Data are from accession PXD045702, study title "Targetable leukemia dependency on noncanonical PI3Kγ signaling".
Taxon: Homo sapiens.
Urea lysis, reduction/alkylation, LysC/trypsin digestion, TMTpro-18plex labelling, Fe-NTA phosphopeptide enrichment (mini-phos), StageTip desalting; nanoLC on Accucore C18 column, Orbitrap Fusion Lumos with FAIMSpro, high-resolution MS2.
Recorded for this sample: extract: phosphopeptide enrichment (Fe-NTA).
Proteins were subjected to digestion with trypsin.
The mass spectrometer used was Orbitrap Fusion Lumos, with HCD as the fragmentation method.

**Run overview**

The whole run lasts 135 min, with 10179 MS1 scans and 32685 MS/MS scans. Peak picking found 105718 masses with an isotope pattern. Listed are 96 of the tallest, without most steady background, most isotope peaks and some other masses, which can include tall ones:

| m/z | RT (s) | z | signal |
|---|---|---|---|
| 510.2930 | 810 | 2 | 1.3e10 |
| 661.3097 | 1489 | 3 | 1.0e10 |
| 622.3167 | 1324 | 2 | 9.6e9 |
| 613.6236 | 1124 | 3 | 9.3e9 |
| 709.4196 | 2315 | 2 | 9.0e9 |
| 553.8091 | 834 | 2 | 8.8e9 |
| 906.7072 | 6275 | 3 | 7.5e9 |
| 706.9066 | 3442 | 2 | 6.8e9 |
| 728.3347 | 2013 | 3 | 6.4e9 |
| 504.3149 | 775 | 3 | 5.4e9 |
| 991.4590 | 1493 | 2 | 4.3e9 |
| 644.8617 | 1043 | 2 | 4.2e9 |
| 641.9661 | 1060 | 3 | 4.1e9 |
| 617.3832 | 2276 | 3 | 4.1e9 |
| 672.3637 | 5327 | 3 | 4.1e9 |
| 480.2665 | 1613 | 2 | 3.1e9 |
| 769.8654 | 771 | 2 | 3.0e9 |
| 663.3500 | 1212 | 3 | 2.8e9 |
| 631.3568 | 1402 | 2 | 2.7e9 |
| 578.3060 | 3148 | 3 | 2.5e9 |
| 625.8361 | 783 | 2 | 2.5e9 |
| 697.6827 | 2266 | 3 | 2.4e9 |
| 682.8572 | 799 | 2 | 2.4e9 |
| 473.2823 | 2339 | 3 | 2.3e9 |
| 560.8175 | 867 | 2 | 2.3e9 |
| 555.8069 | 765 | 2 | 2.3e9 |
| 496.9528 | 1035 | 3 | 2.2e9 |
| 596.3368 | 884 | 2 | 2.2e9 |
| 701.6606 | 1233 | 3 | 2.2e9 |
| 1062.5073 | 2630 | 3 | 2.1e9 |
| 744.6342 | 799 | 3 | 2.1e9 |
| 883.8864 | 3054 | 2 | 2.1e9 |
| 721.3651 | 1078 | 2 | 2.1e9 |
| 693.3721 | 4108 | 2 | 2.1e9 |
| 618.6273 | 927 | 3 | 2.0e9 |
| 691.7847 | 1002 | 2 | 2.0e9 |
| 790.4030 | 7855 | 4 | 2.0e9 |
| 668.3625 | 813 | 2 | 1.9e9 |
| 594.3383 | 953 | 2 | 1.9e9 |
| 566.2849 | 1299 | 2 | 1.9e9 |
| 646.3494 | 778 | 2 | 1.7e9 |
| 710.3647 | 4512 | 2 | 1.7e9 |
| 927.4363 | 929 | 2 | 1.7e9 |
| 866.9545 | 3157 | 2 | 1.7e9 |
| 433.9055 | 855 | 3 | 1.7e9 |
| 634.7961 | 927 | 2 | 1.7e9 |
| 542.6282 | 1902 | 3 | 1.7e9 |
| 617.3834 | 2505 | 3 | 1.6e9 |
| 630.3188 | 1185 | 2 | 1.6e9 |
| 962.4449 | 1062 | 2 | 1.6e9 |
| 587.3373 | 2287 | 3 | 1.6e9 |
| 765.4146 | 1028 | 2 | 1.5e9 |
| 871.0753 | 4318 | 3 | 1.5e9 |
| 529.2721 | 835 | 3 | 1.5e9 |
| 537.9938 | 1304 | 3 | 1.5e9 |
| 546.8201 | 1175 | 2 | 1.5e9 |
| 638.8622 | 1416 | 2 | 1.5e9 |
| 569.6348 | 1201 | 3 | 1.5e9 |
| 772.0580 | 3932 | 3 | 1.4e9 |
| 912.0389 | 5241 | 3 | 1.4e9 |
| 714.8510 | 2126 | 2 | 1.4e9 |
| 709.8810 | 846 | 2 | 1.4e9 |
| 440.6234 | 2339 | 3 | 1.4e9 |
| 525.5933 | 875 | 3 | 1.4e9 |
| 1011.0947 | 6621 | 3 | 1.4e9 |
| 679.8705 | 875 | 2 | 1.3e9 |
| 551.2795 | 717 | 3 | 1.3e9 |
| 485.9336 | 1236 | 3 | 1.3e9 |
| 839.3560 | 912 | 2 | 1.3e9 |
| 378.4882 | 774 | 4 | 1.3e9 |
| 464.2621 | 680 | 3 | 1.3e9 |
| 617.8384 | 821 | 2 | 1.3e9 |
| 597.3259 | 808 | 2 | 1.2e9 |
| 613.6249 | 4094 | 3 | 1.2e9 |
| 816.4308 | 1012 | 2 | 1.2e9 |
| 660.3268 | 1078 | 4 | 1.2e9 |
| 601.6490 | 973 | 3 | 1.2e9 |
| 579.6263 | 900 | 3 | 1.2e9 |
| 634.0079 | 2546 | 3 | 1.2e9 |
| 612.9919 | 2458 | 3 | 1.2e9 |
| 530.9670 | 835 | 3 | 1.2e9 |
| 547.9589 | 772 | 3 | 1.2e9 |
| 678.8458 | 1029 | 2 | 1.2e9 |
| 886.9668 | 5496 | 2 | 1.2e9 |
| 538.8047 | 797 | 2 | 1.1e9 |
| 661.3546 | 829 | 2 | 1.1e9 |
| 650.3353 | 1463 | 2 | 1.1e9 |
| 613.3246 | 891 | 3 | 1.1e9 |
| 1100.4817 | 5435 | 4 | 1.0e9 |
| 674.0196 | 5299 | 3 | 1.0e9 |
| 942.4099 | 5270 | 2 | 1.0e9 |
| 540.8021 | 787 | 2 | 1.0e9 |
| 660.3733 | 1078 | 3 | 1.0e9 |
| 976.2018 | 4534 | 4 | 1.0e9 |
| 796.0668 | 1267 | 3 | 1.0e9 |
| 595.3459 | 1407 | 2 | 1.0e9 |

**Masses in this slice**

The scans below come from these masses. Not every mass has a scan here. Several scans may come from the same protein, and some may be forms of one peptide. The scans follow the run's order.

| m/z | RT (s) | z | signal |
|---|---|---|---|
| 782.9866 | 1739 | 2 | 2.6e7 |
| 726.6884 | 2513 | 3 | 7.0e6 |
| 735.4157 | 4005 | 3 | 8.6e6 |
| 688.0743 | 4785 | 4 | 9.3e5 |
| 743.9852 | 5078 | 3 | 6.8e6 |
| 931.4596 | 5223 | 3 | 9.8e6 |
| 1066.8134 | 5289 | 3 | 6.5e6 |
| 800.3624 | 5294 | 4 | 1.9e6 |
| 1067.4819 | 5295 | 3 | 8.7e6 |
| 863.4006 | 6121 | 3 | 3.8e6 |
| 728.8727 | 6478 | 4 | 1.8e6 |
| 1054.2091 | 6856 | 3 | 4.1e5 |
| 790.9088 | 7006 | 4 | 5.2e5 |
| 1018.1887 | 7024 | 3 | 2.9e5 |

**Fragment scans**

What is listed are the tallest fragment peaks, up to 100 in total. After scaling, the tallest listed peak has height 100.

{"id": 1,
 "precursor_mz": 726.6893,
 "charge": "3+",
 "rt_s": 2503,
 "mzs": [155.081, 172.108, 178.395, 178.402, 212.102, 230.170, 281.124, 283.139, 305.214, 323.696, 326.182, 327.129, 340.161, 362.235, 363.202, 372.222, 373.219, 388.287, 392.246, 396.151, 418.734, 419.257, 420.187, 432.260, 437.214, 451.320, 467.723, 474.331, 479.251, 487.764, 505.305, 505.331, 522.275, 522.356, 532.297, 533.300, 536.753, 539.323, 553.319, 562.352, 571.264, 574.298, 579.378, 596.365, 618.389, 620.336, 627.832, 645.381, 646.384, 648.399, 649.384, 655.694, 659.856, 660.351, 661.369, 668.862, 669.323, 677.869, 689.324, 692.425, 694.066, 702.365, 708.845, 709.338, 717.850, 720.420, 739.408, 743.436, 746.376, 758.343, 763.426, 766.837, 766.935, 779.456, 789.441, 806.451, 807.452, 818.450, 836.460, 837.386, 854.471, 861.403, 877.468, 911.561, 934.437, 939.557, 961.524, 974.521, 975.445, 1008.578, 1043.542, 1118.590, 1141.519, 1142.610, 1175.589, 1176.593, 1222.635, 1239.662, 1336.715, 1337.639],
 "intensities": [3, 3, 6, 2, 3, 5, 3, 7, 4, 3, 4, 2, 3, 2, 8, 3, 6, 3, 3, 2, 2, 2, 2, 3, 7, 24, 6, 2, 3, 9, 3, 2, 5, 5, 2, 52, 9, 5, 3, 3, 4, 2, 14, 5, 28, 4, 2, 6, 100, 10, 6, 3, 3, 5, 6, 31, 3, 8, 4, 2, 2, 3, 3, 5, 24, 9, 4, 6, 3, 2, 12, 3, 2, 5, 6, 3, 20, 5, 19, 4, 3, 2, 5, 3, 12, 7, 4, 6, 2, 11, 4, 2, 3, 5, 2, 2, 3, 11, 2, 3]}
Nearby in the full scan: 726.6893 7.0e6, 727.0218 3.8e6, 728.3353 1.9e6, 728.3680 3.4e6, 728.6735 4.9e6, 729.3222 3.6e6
Peak assignments: 646.384 -> b4, 533.300 -> b3, 618.389 -> a4, 717.850 -> y11-H3PO4++, 451.320 -> y1, 579.378 -> y3, 763.426 -> y5-H3PO4, 1008.578 -> b8-H3PO4, 648.399 -> y4-H3PO4, 536.753 -> y7++, 487.764 -> y7-H3PO4++, 939.557 -> b7, 743.436 -> b5, 974.521 -> y7-H3PO4, 522.356 -> y2, 877.468 -> y6-H3PO4, 305.214 -> tag ion, 571.264 -> y8-H3PO4++, 505.305 -> a3, 746.376 -> y4, 669.323 -> y10-H3PO4++, 562.352 -> y3-NH3, 911.561 -> a7, 1141.519 -> y8-H3PO4, 212.102 -> PN internal, 766.837 -> y11++, 1337.639 -> y10-H3PO4, 362.235 -> b1, 861.403 -> y5, 419.257 -> b2, 327.129 -> PND internal, 505.331 -> y2-NH3, 975.445 -> y6
Leading candidate: [TMTpro]-GGNLPPVS[Phospho]PNDS[Phospho]GAK[TMTpro] [99%]
Source protein: Protein TASOR (TASOR, Q9UK61)

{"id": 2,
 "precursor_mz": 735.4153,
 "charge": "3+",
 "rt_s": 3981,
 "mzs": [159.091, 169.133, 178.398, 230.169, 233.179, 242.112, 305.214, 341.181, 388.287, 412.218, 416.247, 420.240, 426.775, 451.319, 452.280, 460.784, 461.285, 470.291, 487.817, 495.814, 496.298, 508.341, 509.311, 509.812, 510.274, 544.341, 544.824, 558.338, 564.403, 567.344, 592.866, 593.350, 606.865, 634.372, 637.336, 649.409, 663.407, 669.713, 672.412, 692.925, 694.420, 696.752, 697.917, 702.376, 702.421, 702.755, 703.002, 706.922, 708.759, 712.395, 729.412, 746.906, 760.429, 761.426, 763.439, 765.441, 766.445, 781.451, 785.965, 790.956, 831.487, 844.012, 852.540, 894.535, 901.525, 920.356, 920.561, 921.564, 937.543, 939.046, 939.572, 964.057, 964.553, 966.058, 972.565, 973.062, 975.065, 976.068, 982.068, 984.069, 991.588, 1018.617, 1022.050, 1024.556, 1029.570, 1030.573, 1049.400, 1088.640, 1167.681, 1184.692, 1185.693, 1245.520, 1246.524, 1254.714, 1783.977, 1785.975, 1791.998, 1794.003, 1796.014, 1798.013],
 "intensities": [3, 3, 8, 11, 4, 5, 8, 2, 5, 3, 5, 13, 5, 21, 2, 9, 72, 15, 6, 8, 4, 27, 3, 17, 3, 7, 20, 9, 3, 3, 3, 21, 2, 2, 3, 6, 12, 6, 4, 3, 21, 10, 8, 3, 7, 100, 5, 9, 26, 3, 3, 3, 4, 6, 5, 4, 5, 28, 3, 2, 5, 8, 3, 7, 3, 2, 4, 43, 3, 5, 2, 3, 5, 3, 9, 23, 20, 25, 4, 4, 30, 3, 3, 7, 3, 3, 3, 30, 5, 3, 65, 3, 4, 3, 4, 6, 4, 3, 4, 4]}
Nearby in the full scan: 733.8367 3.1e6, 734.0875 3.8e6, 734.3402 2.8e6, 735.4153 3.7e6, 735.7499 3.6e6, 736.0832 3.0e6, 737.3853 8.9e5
Peak assignments: 702.755 -> precursor-H3PO4+++, 461.285 -> b3-H3PO4++, 1185.693 -> y8, 921.564 -> b3-H3PO4, 1088.640 -> y7, 991.588 -> y6, 781.451 -> y4, 508.341 -> y2, 593.350 -> y8++, 451.319 -> y1, 694.420 -> y3, 544.824 -> y7++, 509.812 -> b4-H3PO4++, 420.240 -> b1, 663.407 -> b7-H3PO4++, 558.338 -> b5-H3PO4++, 706.922 -> b8-H3PO4++, 305.214 -> tag ion, 844.012 -> y10-H3PO4++, 894.535 -> y5, 426.775 -> b2++, 763.439 -> y4-H2O, 1167.681 -> y8-H2O, 496.298 -> y6++, 510.274 -> b3++, 729.412 -> precursor-H2O+++, 1018.617 -> b4-H3PO4, 159.091 -> immonium W, 712.395 -> b7++, 746.906 -> b8-H2O++, 1254.714 -> y9-H3PO4, 852.540 -> b2, 606.865 -> b6-H3PO4++
Leading candidate: [TMTpro]-DK[TMTpro]S[Phospho]PPPLSWGK[TMTpro] [99%]
Source protein: Protein TASOR (TASOR, Q9UK61)

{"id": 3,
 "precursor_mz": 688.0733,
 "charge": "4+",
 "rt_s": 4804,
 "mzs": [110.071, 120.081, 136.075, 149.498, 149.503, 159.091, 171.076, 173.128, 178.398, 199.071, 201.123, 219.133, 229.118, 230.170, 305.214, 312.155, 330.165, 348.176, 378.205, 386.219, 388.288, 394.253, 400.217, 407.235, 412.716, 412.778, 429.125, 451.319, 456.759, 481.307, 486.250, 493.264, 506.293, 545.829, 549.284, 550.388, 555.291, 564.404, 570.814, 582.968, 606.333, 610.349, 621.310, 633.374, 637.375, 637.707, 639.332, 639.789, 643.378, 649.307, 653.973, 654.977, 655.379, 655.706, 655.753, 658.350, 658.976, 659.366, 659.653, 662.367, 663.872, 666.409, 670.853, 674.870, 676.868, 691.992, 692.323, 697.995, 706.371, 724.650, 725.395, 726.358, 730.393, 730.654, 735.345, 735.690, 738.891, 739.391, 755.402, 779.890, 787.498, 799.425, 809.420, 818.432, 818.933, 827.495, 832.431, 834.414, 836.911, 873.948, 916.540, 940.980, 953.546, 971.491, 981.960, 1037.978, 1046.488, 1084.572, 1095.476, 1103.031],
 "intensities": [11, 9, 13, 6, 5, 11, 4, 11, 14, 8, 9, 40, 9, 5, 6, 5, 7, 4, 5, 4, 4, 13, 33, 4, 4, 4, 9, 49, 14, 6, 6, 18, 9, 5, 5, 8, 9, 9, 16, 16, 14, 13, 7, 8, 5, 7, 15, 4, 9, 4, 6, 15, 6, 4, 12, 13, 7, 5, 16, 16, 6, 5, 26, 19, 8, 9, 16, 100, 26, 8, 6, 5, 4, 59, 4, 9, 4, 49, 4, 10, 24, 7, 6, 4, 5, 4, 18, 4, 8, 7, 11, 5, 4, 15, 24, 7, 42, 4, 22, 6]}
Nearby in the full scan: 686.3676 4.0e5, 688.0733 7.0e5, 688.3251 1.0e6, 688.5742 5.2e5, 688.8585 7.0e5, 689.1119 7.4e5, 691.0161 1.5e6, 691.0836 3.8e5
Peak assignments: 730.654 -> b12+++, 739.391 -> b7++, 1046.488 -> b12-H3PO4++, 219.133 -> y2, 1095.476 -> b12++, 674.870 -> b6++, 832.431 -> b8++, 493.264 -> b7+++, 610.349 -> b5++, 159.091 -> immonium W, 110.071 -> immonium H, 555.291 -> b8+++, 201.123 -> y2-H2O, 873.948 -> b9-H3PO4++, 330.165 -> y3-H2O, 1103.031 -> b13-H3PO4++, 481.307 -> b3++, 305.214 -> tag ion, 653.973 -> b10+++, 545.829 -> b4++, 348.176 -> y3, 730.393 -> b7-H2O++, 412.778 -> b2++, 407.235 -> b5+++
Leading candidate: [TMTpro]-SK[TMTpro]HEEEEWT[Phospho]DDDLVESL [99%]
Source protein: Cyclin-H (CCNH, P51946)

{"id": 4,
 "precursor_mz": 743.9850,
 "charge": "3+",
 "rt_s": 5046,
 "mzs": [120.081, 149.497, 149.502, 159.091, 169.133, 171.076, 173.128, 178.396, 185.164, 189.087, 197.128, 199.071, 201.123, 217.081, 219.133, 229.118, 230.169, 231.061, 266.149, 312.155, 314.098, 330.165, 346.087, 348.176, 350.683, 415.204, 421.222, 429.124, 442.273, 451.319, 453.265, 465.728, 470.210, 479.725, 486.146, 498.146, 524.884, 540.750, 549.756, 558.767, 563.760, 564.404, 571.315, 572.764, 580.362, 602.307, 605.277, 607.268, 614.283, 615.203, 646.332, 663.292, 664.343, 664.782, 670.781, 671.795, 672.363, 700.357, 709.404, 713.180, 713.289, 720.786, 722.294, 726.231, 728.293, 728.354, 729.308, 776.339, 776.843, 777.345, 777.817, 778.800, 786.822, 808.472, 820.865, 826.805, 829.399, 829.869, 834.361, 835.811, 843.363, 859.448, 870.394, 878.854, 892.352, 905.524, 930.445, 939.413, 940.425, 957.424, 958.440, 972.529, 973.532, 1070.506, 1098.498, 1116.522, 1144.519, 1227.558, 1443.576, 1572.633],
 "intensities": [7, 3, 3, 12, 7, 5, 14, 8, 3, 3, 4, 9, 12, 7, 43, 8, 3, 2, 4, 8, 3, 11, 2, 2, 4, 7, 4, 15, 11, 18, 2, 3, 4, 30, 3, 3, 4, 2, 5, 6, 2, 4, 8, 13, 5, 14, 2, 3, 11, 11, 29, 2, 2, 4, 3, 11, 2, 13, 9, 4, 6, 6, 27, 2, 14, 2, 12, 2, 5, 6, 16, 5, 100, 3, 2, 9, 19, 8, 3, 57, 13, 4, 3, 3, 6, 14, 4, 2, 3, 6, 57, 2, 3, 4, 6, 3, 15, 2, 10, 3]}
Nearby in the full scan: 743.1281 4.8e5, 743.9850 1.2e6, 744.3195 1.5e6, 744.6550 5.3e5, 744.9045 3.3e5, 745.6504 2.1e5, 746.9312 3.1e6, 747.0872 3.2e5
Relative to scan 3, this peptide measures about 519.33 Da lighter. The peaks in common include scan 3's y2 and y3. Moved by the same mass, divided by the ion's charge: scan 3's b5++ to 350.683 (b3++ here), b6++ to 415.204 (b4++ here), b7++ to 479.725 (b5++ here), b8++ to 572.764 (b6++ here), b12++ to 835.811 (b10++ here).
Peak assignments: 786.822 -> b10-H3PO4++, 958.440 -> b5, 835.811 -> b10++, 219.133 -> y2, 479.725 -> b5++, 829.399 -> b4, 1144.519 -> b6, 572.764 -> b6++, 700.357 -> b3, 843.363 -> b11-H3PO4++, 201.123 -> y2-H2O, 729.308 -> b9-H3PO4++, 159.091 -> immonium W, 671.795 -> b8-H3PO4++, 614.283 -> b7-H3PO4++, 442.273 -> b1, 330.165 -> y3-H2O, 826.805 -> b10-H2O++, 199.071 -> ES-H2O internal, 229.118 -> DL internal, 571.315 -> b2, 415.204 -> b4++, 217.081 -> ES internal, 720.786 -> b8++, 892.352 -> b11++, 957.424 -> b13-H3PO4++, 930.445 -> a5, 350.683 -> b3++, 189.087 -> ES-CO internal, 1116.522 -> a6, 1572.633 -> b10-H3PO4, 940.425 -> b5-H2O, 672.363 -> a3, 348.176 -> y3, 563.760 -> b6-H2O++, 346.087 -> DDD internal, 1227.558 -> b7-H3PO4, 231.061 -> DD internal
Leading candidate: [TMTpro]-HEEEEWT[Phospho]DDDLVESL [99%]
Source protein: Cyclin-H (CCNH, P51946)

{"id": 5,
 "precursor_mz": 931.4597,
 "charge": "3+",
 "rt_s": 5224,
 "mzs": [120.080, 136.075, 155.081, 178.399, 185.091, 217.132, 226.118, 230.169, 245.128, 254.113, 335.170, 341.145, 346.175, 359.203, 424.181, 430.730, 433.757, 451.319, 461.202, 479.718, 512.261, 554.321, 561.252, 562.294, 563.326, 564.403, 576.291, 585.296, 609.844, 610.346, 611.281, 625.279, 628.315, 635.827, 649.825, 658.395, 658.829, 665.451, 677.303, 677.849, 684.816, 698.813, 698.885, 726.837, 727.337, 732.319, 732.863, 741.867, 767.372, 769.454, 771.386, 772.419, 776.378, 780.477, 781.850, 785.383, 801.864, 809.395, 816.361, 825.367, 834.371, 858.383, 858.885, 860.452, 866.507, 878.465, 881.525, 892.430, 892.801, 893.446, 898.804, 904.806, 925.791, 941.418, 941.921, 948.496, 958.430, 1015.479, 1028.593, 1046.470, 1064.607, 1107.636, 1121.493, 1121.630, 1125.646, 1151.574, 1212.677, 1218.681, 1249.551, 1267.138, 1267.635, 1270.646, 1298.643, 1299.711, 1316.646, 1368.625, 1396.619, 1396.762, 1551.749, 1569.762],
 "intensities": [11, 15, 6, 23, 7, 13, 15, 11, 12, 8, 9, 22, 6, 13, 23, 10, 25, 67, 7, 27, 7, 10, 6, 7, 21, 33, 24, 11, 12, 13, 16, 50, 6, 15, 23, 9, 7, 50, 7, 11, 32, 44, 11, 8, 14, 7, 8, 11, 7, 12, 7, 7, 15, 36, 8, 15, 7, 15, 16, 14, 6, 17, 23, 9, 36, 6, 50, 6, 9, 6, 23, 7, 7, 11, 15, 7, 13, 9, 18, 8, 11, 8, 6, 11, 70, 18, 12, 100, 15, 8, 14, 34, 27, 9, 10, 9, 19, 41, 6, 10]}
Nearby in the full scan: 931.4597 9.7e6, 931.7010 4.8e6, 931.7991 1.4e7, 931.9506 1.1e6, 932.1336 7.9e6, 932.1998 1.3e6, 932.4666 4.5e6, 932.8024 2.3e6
Peak assignments: 1125.646 -> y7, 451.319 -> y1, 665.451 -> y3, 625.279 -> b7++, 881.525 -> y5, 698.813 -> b8++, 1396.762 -> y10, 780.477 -> y4, 564.403 -> y2, 1298.643 -> b8-H3PO4, 479.718 -> b5++, 576.291 -> b7-H3PO4++, 649.825 -> b8-H3PO4++, 898.804 -> precursor-H3PO4+++, 563.326 -> y7++, 1396.619 -> b8, 1151.574 -> b7-H3PO4, 1028.593 -> y6, 136.075 -> immonium Y, 785.383 -> b11-H3PO4++, 1249.551 -> b7, 825.367 -> b11-H2O++, 958.430 -> b5, 217.132 -> FP-CO internal, 1212.677 -> y8, 245.128 -> FP internal, 120.080 -> immonium F, 741.867 -> b10-H3PO4++, 698.885 -> y10++, 430.730 -> b5-H3PO4++, 1569.762 -> b11-H3PO4, 554.321 -> y7-H2O++, 1368.625 -> a8, 1015.479 -> b15-H3PO4++, 1299.711 -> y9, 658.395 -> b3-H3PO4, 860.452 -> b5-H3PO4, 1107.636 -> y7-H2O, 781.850 -> b10-H2O++, 185.091 -> PS internal, 925.791 -> precursor-NH3+++, 461.202 -> PFTD internal, 772.419 -> y11++, 512.261 -> b6-H3PO4++, 346.175 -> PFT internal, 561.252 -> b6++, 1121.493 -> b6, 834.371 -> b11++
Leading candidate: [TMTpro]-QRS[Phospho]SDYQFPSSPFTDTLK[TMTpro] [65%]; or [TMTpro]-QRSS[Phospho]DYQFPSSPFTDTLK[TMTpro] [20%]; or anything else [15%]
Source protein: Protein TASOR (TASOR, Q9UK61)

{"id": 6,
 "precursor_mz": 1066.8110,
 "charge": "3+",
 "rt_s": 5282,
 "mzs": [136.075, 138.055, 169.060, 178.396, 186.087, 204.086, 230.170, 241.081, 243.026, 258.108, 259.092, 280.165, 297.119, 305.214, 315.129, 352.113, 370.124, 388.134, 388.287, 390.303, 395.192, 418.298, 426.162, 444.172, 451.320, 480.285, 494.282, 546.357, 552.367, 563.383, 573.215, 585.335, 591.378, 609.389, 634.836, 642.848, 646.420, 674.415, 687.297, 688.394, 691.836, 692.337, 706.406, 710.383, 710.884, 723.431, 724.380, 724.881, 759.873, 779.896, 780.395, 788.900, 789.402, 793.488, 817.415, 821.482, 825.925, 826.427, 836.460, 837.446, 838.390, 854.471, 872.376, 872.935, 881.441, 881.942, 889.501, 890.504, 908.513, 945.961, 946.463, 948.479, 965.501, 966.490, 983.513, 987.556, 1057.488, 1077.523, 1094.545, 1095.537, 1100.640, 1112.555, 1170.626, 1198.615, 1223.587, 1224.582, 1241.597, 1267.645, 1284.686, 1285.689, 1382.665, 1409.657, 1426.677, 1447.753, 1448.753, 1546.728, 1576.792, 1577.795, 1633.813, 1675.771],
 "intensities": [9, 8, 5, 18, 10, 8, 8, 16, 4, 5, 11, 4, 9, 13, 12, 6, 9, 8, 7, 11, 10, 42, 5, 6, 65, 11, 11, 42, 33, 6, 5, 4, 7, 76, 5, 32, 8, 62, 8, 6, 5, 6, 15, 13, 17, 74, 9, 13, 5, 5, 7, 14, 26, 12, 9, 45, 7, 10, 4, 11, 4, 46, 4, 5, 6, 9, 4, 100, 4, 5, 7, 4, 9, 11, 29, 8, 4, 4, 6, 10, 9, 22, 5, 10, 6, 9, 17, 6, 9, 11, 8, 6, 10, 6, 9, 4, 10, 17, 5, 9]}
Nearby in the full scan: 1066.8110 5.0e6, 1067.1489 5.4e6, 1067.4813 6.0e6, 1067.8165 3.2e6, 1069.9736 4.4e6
Peak assignments: 890.504 -> b5-H3PO4, 609.389 -> y3, 723.431 -> y4, 451.320 -> y1, 674.415 -> b3, 854.471 -> y5, 821.482 -> b4, 546.357 -> b2, 418.298 -> b1, 552.367 -> y2, 983.513 -> y6, 1112.555 -> y7, 1241.597 -> y8, 241.081 -> EE-H2O internal, 706.406 -> y4-NH3, 305.214 -> tag ion, 793.488 -> a4, 315.129 -> EGQ internal, 259.092 -> EE internal, 390.303 -> a1, 966.490 -> y6-NH3, 837.446 -> y5-NH3, 1426.677 -> y10, 186.087 -> GQ internal, 1198.615 -> b7, 1095.537 -> y7-NH3, 1224.582 -> y8-NH3, 370.124 -> EEE-H2O internal, 1100.640 -> b7-H3PO4, 965.501 -> y6-H2O, 136.075 -> immonium Y, 297.119 -> EGQ-H2O internal, 646.420 -> a3, 388.134 -> EEE internal, 987.556 -> b6-H3PO4, 1382.665 -> b9-H3PO4, 591.378 -> y3-H2O, 1094.545 -> y7-H2O, 1223.587 -> y8-H2O, 444.172 -> EGQE internal, 1267.645 -> b8-H3PO4, 1409.657 -> y10-NH3, 258.108 -> QE internal, 1170.626 -> a7, 836.460 -> y5-H2O
Leading candidate: [TMTpro]-LQQFS[Phospho]PLS[Phospho]DYEGQEEEMNGTK[TMTpro] [98%]
Source protein: Protein TASOR (TASOR, Q9UK61)

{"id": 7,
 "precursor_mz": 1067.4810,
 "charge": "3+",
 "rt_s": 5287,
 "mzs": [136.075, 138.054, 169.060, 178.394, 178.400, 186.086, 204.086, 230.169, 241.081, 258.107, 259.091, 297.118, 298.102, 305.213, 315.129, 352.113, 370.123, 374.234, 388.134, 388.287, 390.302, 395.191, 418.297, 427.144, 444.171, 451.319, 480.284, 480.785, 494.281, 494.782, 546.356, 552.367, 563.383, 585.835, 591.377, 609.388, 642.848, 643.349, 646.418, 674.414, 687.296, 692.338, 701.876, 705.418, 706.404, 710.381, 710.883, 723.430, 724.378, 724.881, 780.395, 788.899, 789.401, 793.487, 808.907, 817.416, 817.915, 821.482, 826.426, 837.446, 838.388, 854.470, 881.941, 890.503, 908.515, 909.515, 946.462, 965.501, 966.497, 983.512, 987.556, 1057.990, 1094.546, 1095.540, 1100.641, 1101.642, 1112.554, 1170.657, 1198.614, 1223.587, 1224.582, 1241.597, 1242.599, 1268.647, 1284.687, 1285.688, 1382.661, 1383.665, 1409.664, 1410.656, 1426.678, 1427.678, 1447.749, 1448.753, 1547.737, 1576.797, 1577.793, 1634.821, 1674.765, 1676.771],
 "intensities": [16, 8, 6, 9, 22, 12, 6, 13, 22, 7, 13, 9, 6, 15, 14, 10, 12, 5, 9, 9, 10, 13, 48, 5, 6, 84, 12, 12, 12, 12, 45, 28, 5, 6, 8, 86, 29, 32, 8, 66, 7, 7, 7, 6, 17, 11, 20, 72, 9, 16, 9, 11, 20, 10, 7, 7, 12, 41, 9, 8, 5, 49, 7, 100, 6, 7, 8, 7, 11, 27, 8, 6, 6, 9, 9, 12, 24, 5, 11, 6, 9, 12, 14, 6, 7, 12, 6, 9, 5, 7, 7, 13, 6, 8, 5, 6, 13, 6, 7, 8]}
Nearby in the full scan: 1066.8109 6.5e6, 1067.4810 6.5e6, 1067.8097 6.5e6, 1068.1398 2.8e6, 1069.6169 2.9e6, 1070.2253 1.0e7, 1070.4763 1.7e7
Peak assignments: 890.503 -> b5-H3PO4, 609.388 -> y3, 451.319 -> y1, 723.430 -> y4, 674.414 -> b3, 854.470 -> y5, 418.297 -> b1, 546.356 -> b2, 821.482 -> b4, 552.367 -> y2, 983.512 -> y6, 1112.554 -> y7, 241.081 -> EE-H2O internal, 706.404 -> y4-NH3, 136.075 -> immonium Y, 305.213 -> tag ion, 1242.599 -> y8 isotope, 315.129 -> EGQ internal, 259.091 -> EE internal, 1427.678 -> y10 isotope, 1241.597 -> y8, 1101.642 -> b7-H3PO4 isotope, 186.086 -> GQ internal, 370.123 -> EEE-H2O internal, 1198.614 -> b7, 966.497 -> y6-H2O isotope, 390.302 -> a1, 793.487 -> a4, 1100.641 -> b7-H3PO4, 297.118 -> EGQ-H2O internal, 1224.582 -> y8-NH3, 1095.540 -> y7-H2O isotope, 1383.665 -> b9-H3PO4 isotope, 388.134 -> EEE internal, 987.556 -> b6-H3PO4, 591.377 -> y3-H2O, 646.418 -> a3, 837.446 -> y5-NH3, 965.501 -> y6-H2O, 1674.765 -> b11-H3PO4, 1426.678 -> y10, 258.107 -> QE internal, 1382.661 -> b9-H3PO4, 1094.546 -> y7-H2O, 705.418 -> y4-H2O, 1223.587 -> y8-H2O, 444.171 -> EGQE internal
Leading candidate: [TMTpro]-LQQFS[Phospho]PLS[Phospho]DYEGQEEEMNGTK[TMTpro] picked at isotope +2 [90%]; or [TMTpro]-LQQFS[Phospho]PLSDY[Phospho]EGQEEEMNGTK[TMTpro] picked at isotope +2 [5%]
Source protein: Protein TASOR (TASOR, Q9UK61)

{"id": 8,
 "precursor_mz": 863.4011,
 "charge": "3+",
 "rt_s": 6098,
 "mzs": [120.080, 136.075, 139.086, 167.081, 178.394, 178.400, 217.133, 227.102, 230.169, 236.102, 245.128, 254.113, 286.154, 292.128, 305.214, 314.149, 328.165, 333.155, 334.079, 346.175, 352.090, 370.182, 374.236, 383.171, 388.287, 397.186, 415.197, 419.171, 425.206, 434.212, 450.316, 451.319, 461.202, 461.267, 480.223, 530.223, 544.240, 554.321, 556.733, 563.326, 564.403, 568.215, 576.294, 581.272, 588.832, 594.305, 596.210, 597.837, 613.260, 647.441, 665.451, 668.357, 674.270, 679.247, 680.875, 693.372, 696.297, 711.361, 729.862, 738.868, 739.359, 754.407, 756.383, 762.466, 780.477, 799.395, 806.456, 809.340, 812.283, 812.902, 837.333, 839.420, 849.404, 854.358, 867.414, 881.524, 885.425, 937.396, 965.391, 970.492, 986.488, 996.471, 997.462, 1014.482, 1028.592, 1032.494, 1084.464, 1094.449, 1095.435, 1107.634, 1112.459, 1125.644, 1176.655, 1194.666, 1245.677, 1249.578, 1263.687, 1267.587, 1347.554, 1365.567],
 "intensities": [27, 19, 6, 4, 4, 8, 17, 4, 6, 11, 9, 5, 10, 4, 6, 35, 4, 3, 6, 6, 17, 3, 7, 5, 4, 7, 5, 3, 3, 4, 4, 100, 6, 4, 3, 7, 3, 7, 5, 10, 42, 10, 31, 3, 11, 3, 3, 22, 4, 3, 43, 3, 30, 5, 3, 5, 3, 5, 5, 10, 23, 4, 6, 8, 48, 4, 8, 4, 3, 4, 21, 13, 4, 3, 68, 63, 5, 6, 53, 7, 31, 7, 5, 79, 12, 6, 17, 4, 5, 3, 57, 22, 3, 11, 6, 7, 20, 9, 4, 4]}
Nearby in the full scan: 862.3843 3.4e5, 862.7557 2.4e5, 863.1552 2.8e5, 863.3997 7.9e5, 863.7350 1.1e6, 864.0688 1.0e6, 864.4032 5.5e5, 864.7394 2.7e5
Peak assignments: 451.319 -> y1, 1014.482 -> b6-H3PO4, 867.414 -> b5-H3PO4, 881.524 -> y5, 1112.459 -> b6, 965.391 -> b5, 780.477 -> y4, 665.451 -> y3, 564.403 -> y2, 576.294 -> b3-H3PO4, 674.270 -> b3, 120.080 -> immonium F, 739.359 -> b4-H3PO4, 1125.644 -> y7, 597.837 -> y8-H3PO4++, 837.333 -> b4, 136.075 -> immonium Y, 1084.464 -> a6, 217.133 -> FP-CO internal, 352.090 -> PSS[Phospho] internal, 1028.592 -> y6, 1194.666 -> y8-H3PO4, 738.868 -> y10++, 563.326 -> y7++, 245.128 -> FP internal, 762.466 -> y4-H2O, 554.321 -> y7-H2O++, 461.202 -> PFTD internal, 305.214 -> tag ion, 334.079 -> PSS[Phospho]-H2O internal, 937.396 -> a5, 346.175 -> PFT internal, 729.862 -> y10-H2O++, 1095.435 -> b6-NH3, 809.340 -> a4, 328.165 -> PFT-H2O internal, 1094.449 -> b6-H2O, 292.128 -> YQ internal, 461.267 -> b2-H3PO4, 1365.567 -> b9-H3PO4, 1107.634 -> y7-H2O, 647.441 -> y3-H2O, 596.210 -> PSS[Phospho]PF internal
Leading candidate: [TMTpro]-S[Phospho]SDYQFPSS[Phospho]PFTDTLK[TMTpro] [85%]; or [TMTpro]-SS[Phospho]DYQFPSS[Phospho]PFTDTLK[TMTpro] [15%]
Source protein: Protein TASOR (TASOR, Q9UK61)

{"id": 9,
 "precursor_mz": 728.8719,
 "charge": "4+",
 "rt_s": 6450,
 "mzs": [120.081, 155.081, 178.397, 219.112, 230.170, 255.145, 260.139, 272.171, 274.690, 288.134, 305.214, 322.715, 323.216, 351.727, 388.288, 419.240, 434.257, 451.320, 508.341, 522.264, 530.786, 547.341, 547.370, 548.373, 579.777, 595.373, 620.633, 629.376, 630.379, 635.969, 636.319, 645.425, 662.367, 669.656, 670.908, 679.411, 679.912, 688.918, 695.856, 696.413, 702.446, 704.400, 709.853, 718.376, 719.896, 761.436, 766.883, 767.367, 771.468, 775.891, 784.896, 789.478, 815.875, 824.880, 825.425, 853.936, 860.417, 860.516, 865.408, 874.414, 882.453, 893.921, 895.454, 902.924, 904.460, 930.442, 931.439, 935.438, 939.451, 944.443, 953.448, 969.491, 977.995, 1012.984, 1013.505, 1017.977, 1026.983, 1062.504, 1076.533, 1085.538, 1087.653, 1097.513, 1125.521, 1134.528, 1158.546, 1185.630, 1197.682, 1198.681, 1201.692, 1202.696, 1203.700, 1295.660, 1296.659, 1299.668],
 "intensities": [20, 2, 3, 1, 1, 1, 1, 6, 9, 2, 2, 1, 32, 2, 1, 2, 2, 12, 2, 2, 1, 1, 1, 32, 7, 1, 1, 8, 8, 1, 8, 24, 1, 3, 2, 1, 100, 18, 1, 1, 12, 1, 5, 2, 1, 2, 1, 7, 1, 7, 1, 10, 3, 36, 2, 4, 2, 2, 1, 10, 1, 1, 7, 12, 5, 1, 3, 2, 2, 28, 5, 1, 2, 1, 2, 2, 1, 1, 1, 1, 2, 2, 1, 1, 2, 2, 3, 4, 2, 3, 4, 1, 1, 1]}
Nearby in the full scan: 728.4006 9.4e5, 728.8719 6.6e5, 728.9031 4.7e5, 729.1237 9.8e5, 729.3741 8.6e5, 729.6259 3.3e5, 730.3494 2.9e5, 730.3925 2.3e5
Peak assignments: 824.880 -> b11++, 323.216 -> y3++, 548.373 -> y2, 944.443 -> b14-H2O++, 645.425 -> y3, 120.081 -> immonium F, 902.924 -> b13++, 451.320 -> y1, 702.446 -> y4, 789.478 -> y5, 874.414 -> b12++, 274.690 -> y2++, 636.319 -> b8++, 775.891 -> b11-H3PO4++, 579.777 -> b7++, 767.367 -> b10++, 709.853 -> b9++, 953.448 -> b14++, 904.460 -> b14-H3PO4++, 853.936 -> b13-H3PO4++, 815.875 -> b11-H2O++, 860.516 -> y6, 1158.546 -> b7, 155.081 -> GP internal, 825.425 -> b12-H3PO4++, 1017.977 -> b15-H2O++, 718.376 -> b10-H3PO4++, 1013.505 -> b16-H3PO4++, 305.214 -> tag ion, 522.264 -> b6++, 977.995 -> b15-H3PO4++, 1097.513 -> b17-NH3++, 351.727 -> y4++, 530.786 -> b7-H3PO4++, 930.442 -> b5, 1085.538 -> b18-H3PO4++, 865.408 -> b12-H2O++, 893.921 -> b13-H2O++, 771.468 -> y5-H2O, 704.400 -> b4-H3PO4, 1062.504 -> b16++, 1026.983 -> b15++, 1134.528 -> b18++, 1125.521 -> b18-H2O++, 219.112 -> FA internal
Leading candidate: [TMTpro]-SSRS[Phospho]QLDLFDDVGTFASGPPK[TMTpro] [40%]; or [TMTpro]-SS[Phospho]RSQLDLFDDVGTFASGPPK[TMTpro] [40%]; or [TMTpro]-S[Phospho]SRSQLDLFDDVGTFASGPPK[TMTpro] [15%]
Source protein: ADP-ribosylation factor GTPase-activating protein 2 (ARFGAP2, Q8N6H7)

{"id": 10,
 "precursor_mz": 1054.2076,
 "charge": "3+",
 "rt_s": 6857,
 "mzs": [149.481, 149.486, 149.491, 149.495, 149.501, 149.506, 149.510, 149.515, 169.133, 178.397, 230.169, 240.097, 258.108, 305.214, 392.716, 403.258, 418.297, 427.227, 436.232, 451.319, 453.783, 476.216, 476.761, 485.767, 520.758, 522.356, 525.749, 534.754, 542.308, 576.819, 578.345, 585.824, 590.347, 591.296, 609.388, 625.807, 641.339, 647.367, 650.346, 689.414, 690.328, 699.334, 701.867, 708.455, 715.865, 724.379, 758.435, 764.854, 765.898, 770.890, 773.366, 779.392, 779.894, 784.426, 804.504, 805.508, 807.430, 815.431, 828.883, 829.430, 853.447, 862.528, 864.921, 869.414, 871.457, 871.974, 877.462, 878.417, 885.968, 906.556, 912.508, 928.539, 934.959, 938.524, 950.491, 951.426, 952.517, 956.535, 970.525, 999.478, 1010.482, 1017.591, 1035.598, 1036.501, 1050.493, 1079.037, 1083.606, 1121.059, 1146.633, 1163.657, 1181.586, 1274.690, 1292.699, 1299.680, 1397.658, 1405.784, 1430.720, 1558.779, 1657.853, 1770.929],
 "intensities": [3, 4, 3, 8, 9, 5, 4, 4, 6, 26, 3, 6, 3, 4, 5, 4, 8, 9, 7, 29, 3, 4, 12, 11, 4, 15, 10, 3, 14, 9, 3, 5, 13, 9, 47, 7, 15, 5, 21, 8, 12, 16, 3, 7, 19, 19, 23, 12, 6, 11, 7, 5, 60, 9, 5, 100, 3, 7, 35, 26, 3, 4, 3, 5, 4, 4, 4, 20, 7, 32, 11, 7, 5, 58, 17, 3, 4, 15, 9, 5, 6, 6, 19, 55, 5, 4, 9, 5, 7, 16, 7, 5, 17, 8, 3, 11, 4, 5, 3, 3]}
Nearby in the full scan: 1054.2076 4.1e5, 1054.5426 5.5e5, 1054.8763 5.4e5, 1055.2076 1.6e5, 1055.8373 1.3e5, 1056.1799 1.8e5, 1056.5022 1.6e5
Peak assignments: 805.508 -> y5, 779.894 -> b12-H3PO4++, 609.388 -> y3, 828.883 -> b12++, 906.556 -> y6, 451.319 -> y1, 829.430 -> b13-H3PO4++, 650.346 -> b10-H3PO4++, 878.417 -> b13++, 1035.598 -> y7, 715.865 -> b11-H3PO4++, 1292.699 -> y9, 950.491 -> b15-H3PO4++, 1163.657 -> y8, 699.334 -> b10++, 522.356 -> y2, 542.308 -> b8-H3PO4++, 690.328 -> b10-H2O++, 764.854 -> b11++, 485.767 -> b7-H3PO4++, 1405.784 -> y10, 525.749 -> b7-H2O++, 591.296 -> b8++, 970.525 -> b7-H3PO4, 1083.606 -> b8-H3PO4, 784.426 -> b5-H3PO4, 1299.680 -> b10-H3PO4, 625.807 -> b9-H2O++, 436.232 -> b6-H3PO4++, 1146.633 -> y8-NH3, 708.455 -> y4, 1181.586 -> b8, 885.968 -> b14-H3PO4++, 240.097 -> EQ-H2O internal, 1017.591 -> y7-H2O, 585.824 -> b9-H3PO4++, 1274.690 -> y9-H2O, 1050.493 -> b7-H2O, 1558.779 -> b12-H3PO4, 647.367 -> b4-H3PO4, 934.959 -> b14++, 999.478 -> b15++, 869.414 -> b13-H2O++, 392.716 -> b5-H3PO4++, 305.214 -> tag ion, 871.457 -> b6-H3PO4, 1430.720 -> b11-H3PO4, 476.216 -> b6-H2O++, 403.258 -> y5++, 1079.037 -> b17-H3PO4++, 534.754 -> b7++, 258.108 -> EQ internal, 1397.658 -> b10, 578.345 -> b3, 1657.853 -> b13-H3PO4, 1770.929 -> b14-H3PO4, 951.426 -> b6-H2O, 453.783 -> y6++
Leading candidate: [TMTpro]-SSVS[Phospho]HSVLSEMQVIEQETPVSAK[TMTpro] [85%]; or [TMTpro]-S[Phospho]SVSHSVLSEMQVIEQETPVSAK[TMTpro] [10%]
Source protein: ADP-ribosylation factor GTPase-activating protein 2 (ARFGAP2, Q8N6H7)

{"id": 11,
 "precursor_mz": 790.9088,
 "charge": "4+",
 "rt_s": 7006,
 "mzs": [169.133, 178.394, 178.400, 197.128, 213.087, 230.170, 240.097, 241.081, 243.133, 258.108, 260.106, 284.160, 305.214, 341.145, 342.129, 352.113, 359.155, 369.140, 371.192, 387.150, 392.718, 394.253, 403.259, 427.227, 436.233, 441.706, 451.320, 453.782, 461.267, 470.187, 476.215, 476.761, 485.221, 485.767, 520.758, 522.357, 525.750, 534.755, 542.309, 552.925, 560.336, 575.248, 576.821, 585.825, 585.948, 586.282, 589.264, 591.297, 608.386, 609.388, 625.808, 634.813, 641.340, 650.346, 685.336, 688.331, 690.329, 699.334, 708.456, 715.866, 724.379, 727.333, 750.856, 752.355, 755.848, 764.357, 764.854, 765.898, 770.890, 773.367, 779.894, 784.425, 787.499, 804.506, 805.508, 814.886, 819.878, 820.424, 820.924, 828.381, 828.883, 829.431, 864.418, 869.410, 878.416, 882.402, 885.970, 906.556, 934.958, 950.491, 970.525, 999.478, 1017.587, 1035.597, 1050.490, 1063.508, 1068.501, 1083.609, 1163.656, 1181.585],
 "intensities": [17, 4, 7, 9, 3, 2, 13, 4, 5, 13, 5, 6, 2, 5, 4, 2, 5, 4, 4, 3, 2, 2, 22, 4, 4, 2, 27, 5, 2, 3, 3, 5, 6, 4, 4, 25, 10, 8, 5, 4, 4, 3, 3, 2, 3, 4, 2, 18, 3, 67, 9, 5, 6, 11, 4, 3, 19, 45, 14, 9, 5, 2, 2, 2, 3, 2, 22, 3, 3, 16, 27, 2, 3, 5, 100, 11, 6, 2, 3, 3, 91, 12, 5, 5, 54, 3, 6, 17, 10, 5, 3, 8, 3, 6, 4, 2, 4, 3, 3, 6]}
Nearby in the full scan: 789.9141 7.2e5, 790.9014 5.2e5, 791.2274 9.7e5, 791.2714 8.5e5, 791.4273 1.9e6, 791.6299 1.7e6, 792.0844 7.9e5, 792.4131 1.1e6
Same neutral mass as scan 10, at another charge, but 2 min later. A modification may sit on another residue here, which would move the fragments between the two sites. Shared peaks include that scan's y3, y4, y5, y5++, y6, y6++, y7 and y8.
Peak assignments: 805.508 -> y5, 828.883 -> b12++, 609.388 -> y3, 878.416 -> b13++, 699.334 -> b10++, 779.894 -> b12-H3PO4++, 451.320 -> y1, 522.357 -> y2, 764.854 -> b11++, 403.259 -> y5++, 690.329 -> b10-H2O++, 591.297 -> b8++, 169.133 -> PV-CO internal, 906.556 -> y6, 708.456 -> y4, 258.108 -> EQ internal, 240.097 -> EQ-H2O internal, 829.431 -> b13-H3PO4++, 650.346 -> b10-H3PO4++, 525.750 -> b7-H2O++, 934.958 -> b14++, 625.808 -> b9-H2O++, 197.128 -> PV internal, 715.866 -> b11-H3PO4++, 534.755 -> b7++, 999.478 -> b15++, 485.221 -> b6++, 1035.597 -> y7, 885.970 -> b14-H3PO4++, 1181.585 -> b8, 819.878 -> b12-H2O++, 284.160 -> PVS internal, 243.133 -> IE internal, 359.155 -> QET internal, 453.782 -> y6++, 634.813 -> b9++, 341.145 -> QET-H2O internal, 542.309 -> b8-H3PO4++, 950.491 -> b15-H3PO4++, 260.106 -> MQ internal, 869.410 -> b13-H2O++, 436.233 -> b6-H3PO4++, 1068.501 -> b7, 1050.490 -> b7-H2O, 485.767 -> b7-H3PO4++, 371.192 -> IEQ internal, 560.336 -> b3-H3PO4, 369.140 -> EQE-H2O internal, 476.215 -> b6-H2O++, 882.402 -> b5, 1017.587 -> y7-H2O, 755.848 -> b11-H2O++, 1163.656 -> y8, 970.525 -> b7-H3PO4, 1083.609 -> b8-H3PO4, 787.499 -> y5-H2O, 387.150 -> EQE internal, 394.253 -> y5-H2O++, 305.214 -> tag ion, 727.333 -> b4-H2O, 1063.508 -> b16++, 441.706 -> b5++, 392.718 -> b5-H3PO4++, 461.267 -> b2-H3PO4, 784.425 -> b5-H3PO4, 585.825 -> b9-H3PO4++
Leading candidate: [TMTpro]-S[Phospho]SVSHSVLSEMQVIEQETPVSAK[TMTpro] [55%]; or [TMTpro]-SS[Phospho]VSHSVLSEMQVIEQETPVSAK[TMTpro] [40%]; or [TMTpro]-SSVS[Phospho]HSVLSEMQVIEQETPVSAK[TMTpro] [5%]
Source protein: ADP-ribosylation factor GTPase-activating protein 2 (ARFGAP2, Q8N6H7)

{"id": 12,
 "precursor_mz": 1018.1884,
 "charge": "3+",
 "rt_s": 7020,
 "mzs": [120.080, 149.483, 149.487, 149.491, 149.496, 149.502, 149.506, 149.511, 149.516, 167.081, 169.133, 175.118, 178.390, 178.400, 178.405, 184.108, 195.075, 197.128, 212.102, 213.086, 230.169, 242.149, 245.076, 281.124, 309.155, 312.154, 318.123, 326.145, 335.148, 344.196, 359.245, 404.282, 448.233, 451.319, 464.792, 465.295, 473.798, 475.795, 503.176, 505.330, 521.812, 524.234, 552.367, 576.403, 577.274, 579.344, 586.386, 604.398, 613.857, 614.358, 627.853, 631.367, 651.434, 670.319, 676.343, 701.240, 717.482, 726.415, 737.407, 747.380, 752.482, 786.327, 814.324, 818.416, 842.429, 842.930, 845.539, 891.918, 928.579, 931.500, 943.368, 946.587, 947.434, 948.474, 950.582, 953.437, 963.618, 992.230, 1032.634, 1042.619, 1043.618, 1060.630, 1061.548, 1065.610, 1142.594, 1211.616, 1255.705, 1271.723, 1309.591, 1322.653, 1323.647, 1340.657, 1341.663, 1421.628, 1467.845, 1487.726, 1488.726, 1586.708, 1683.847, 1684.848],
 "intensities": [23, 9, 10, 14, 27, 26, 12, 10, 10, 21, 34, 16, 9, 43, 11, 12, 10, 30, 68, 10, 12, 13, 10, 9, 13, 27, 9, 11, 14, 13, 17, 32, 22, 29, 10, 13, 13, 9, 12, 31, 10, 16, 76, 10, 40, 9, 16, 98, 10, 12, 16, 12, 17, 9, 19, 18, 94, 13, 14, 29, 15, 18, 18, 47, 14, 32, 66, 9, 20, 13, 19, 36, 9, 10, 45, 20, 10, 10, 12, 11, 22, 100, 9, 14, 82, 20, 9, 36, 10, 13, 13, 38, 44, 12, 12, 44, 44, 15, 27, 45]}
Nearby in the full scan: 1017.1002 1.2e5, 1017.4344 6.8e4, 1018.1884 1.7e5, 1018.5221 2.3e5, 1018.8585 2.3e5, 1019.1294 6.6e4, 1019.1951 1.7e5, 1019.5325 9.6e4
Peak assignments: 1060.630 -> b7, 604.398 -> b3, 717.482 -> b4, 1142.594 -> y10, 212.102 -> NP internal, 845.539 -> b5, 818.416 -> y7, 1684.848 -> y15-H3PO4 isotope, 1341.663 -> y12-H3PO4 isotope, 1488.726 -> y13-H3PO4 isotope, 1487.726 -> y13-H3PO4, 577.274 -> y4, 1340.657 -> y12-H3PO4, 1271.723 -> b9, 946.587 -> b6, 169.133 -> PV-CO internal, 404.282 -> b1, 505.330 -> b2, 197.128 -> PV internal, 747.380 -> y6, 1683.847 -> y15-H3PO4, 120.080 -> immonium F, 448.233 -> y3, 1211.616 -> y11-H3PO4, 928.579 -> b6-H2O, 676.343 -> y5, 175.118 -> y1, 586.386 -> b3-H2O, 335.148 -> y2, 842.429 -> y15-H3PO4++, 931.500 -> y8, 309.155 -> PNP internal, 242.149 -> LQ internal, 344.196 -> PVF internal, 1467.845 -> b11, 184.108 -> NP-CO internal, 1032.634 -> a7, 1042.619 -> b7-H2O, 326.145 -> NPN internal, 1309.591 -> y11, 576.403 -> a3, 318.123 -> y2-NH3
Leading candidate: [TMTpro]-VTVLQTNPNPVFES[Phospho]PNLAAVEIC[Carbamidomethyl]R [99%]
Source protein: TLR adapter interacting with SLC15A4 on the lysosome (TASL, Q9HAI6)

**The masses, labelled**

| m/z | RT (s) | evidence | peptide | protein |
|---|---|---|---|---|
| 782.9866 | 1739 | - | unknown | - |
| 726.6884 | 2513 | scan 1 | [TMTpro]-GGNLPPVS[Phospho]PNDS[Phospho]GAK[TMTpro] | TASOR |
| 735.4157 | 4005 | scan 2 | [TMTpro]-DK[TMTpro]S[Phospho]PPPLSWGK[TMTpro] | TASOR |
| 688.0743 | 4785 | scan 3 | [TMTpro]-SK[TMTpro]HEEEEWT[Phospho]DDDLVESL | CCNH |
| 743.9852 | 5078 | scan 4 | [TMTpro]-HEEEEWT[Phospho]DDDLVESL | CCNH |
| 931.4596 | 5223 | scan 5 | [TMTpro]-QRS[Phospho]SDYQFPSSPFTDTLK[TMTpro] (site uncertain) | TASOR |
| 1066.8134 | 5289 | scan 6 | [TMTpro]-LQQFS[Phospho]PLS[Phospho]DYEGQEEEMNGTK[TMTpro] | TASOR |
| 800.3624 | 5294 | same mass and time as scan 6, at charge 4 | [TMTpro]-LQQFS[Phospho]PLS[Phospho]DYEGQEEEMNGTK[TMTpro] | TASOR |
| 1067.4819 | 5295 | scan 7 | [TMTpro]-LQQFS[Phospho]PLS[Phospho]DYEGQEEEMNGTK[TMTpro] picked at isotope +2 (site uncertain) | TASOR |
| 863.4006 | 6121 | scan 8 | [TMTpro]-S[Phospho]SDYQFPSS[Phospho]PFTDTLK[TMTpro] (site uncertain) | TASOR |
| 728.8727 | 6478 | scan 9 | [TMTpro]-SSRS[Phospho]QLDLFDDVGTFASGPPK[TMTpro] (site uncertain) | ARFGAP2 |
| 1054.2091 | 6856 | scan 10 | [TMTpro]-SSVS[Phospho]HSVLSEMQVIEQETPVSAK[TMTpro] (site uncertain) | ARFGAP2 |
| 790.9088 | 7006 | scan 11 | [TMTpro]-S[Phospho]SVSHSVLSEMQVIEQETPVSAK[TMTpro] (site uncertain) | ARFGAP2 |
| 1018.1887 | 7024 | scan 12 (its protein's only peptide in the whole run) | [TMTpro]-VTVLQTNPNPVFES[Phospho]PNLAAVEIC[Carbamidomethyl]R | TASL (rests on one peptide) |

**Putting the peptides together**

- Scans 1, 2, 5, 6, 7 and 8: 5 peptides of Protein TASOR (TASOR, Q9UK61). These scans cover residues 629-649, 969-986, 1096-1110 and 1649-1659 of its 1670 residues.
- Scans 3 and 4: 2 peptides of Cyclin-H (CCNH, P51946). These scans cover residues 307-323 of its 323 residues.
- Scans 9, 10 and 11: 2 peptides of ADP-ribosylation factor GTPase-activating protein 2 (ARFGAP2, Q8N6H7). These scans cover residues 314-357 of its 521 residues.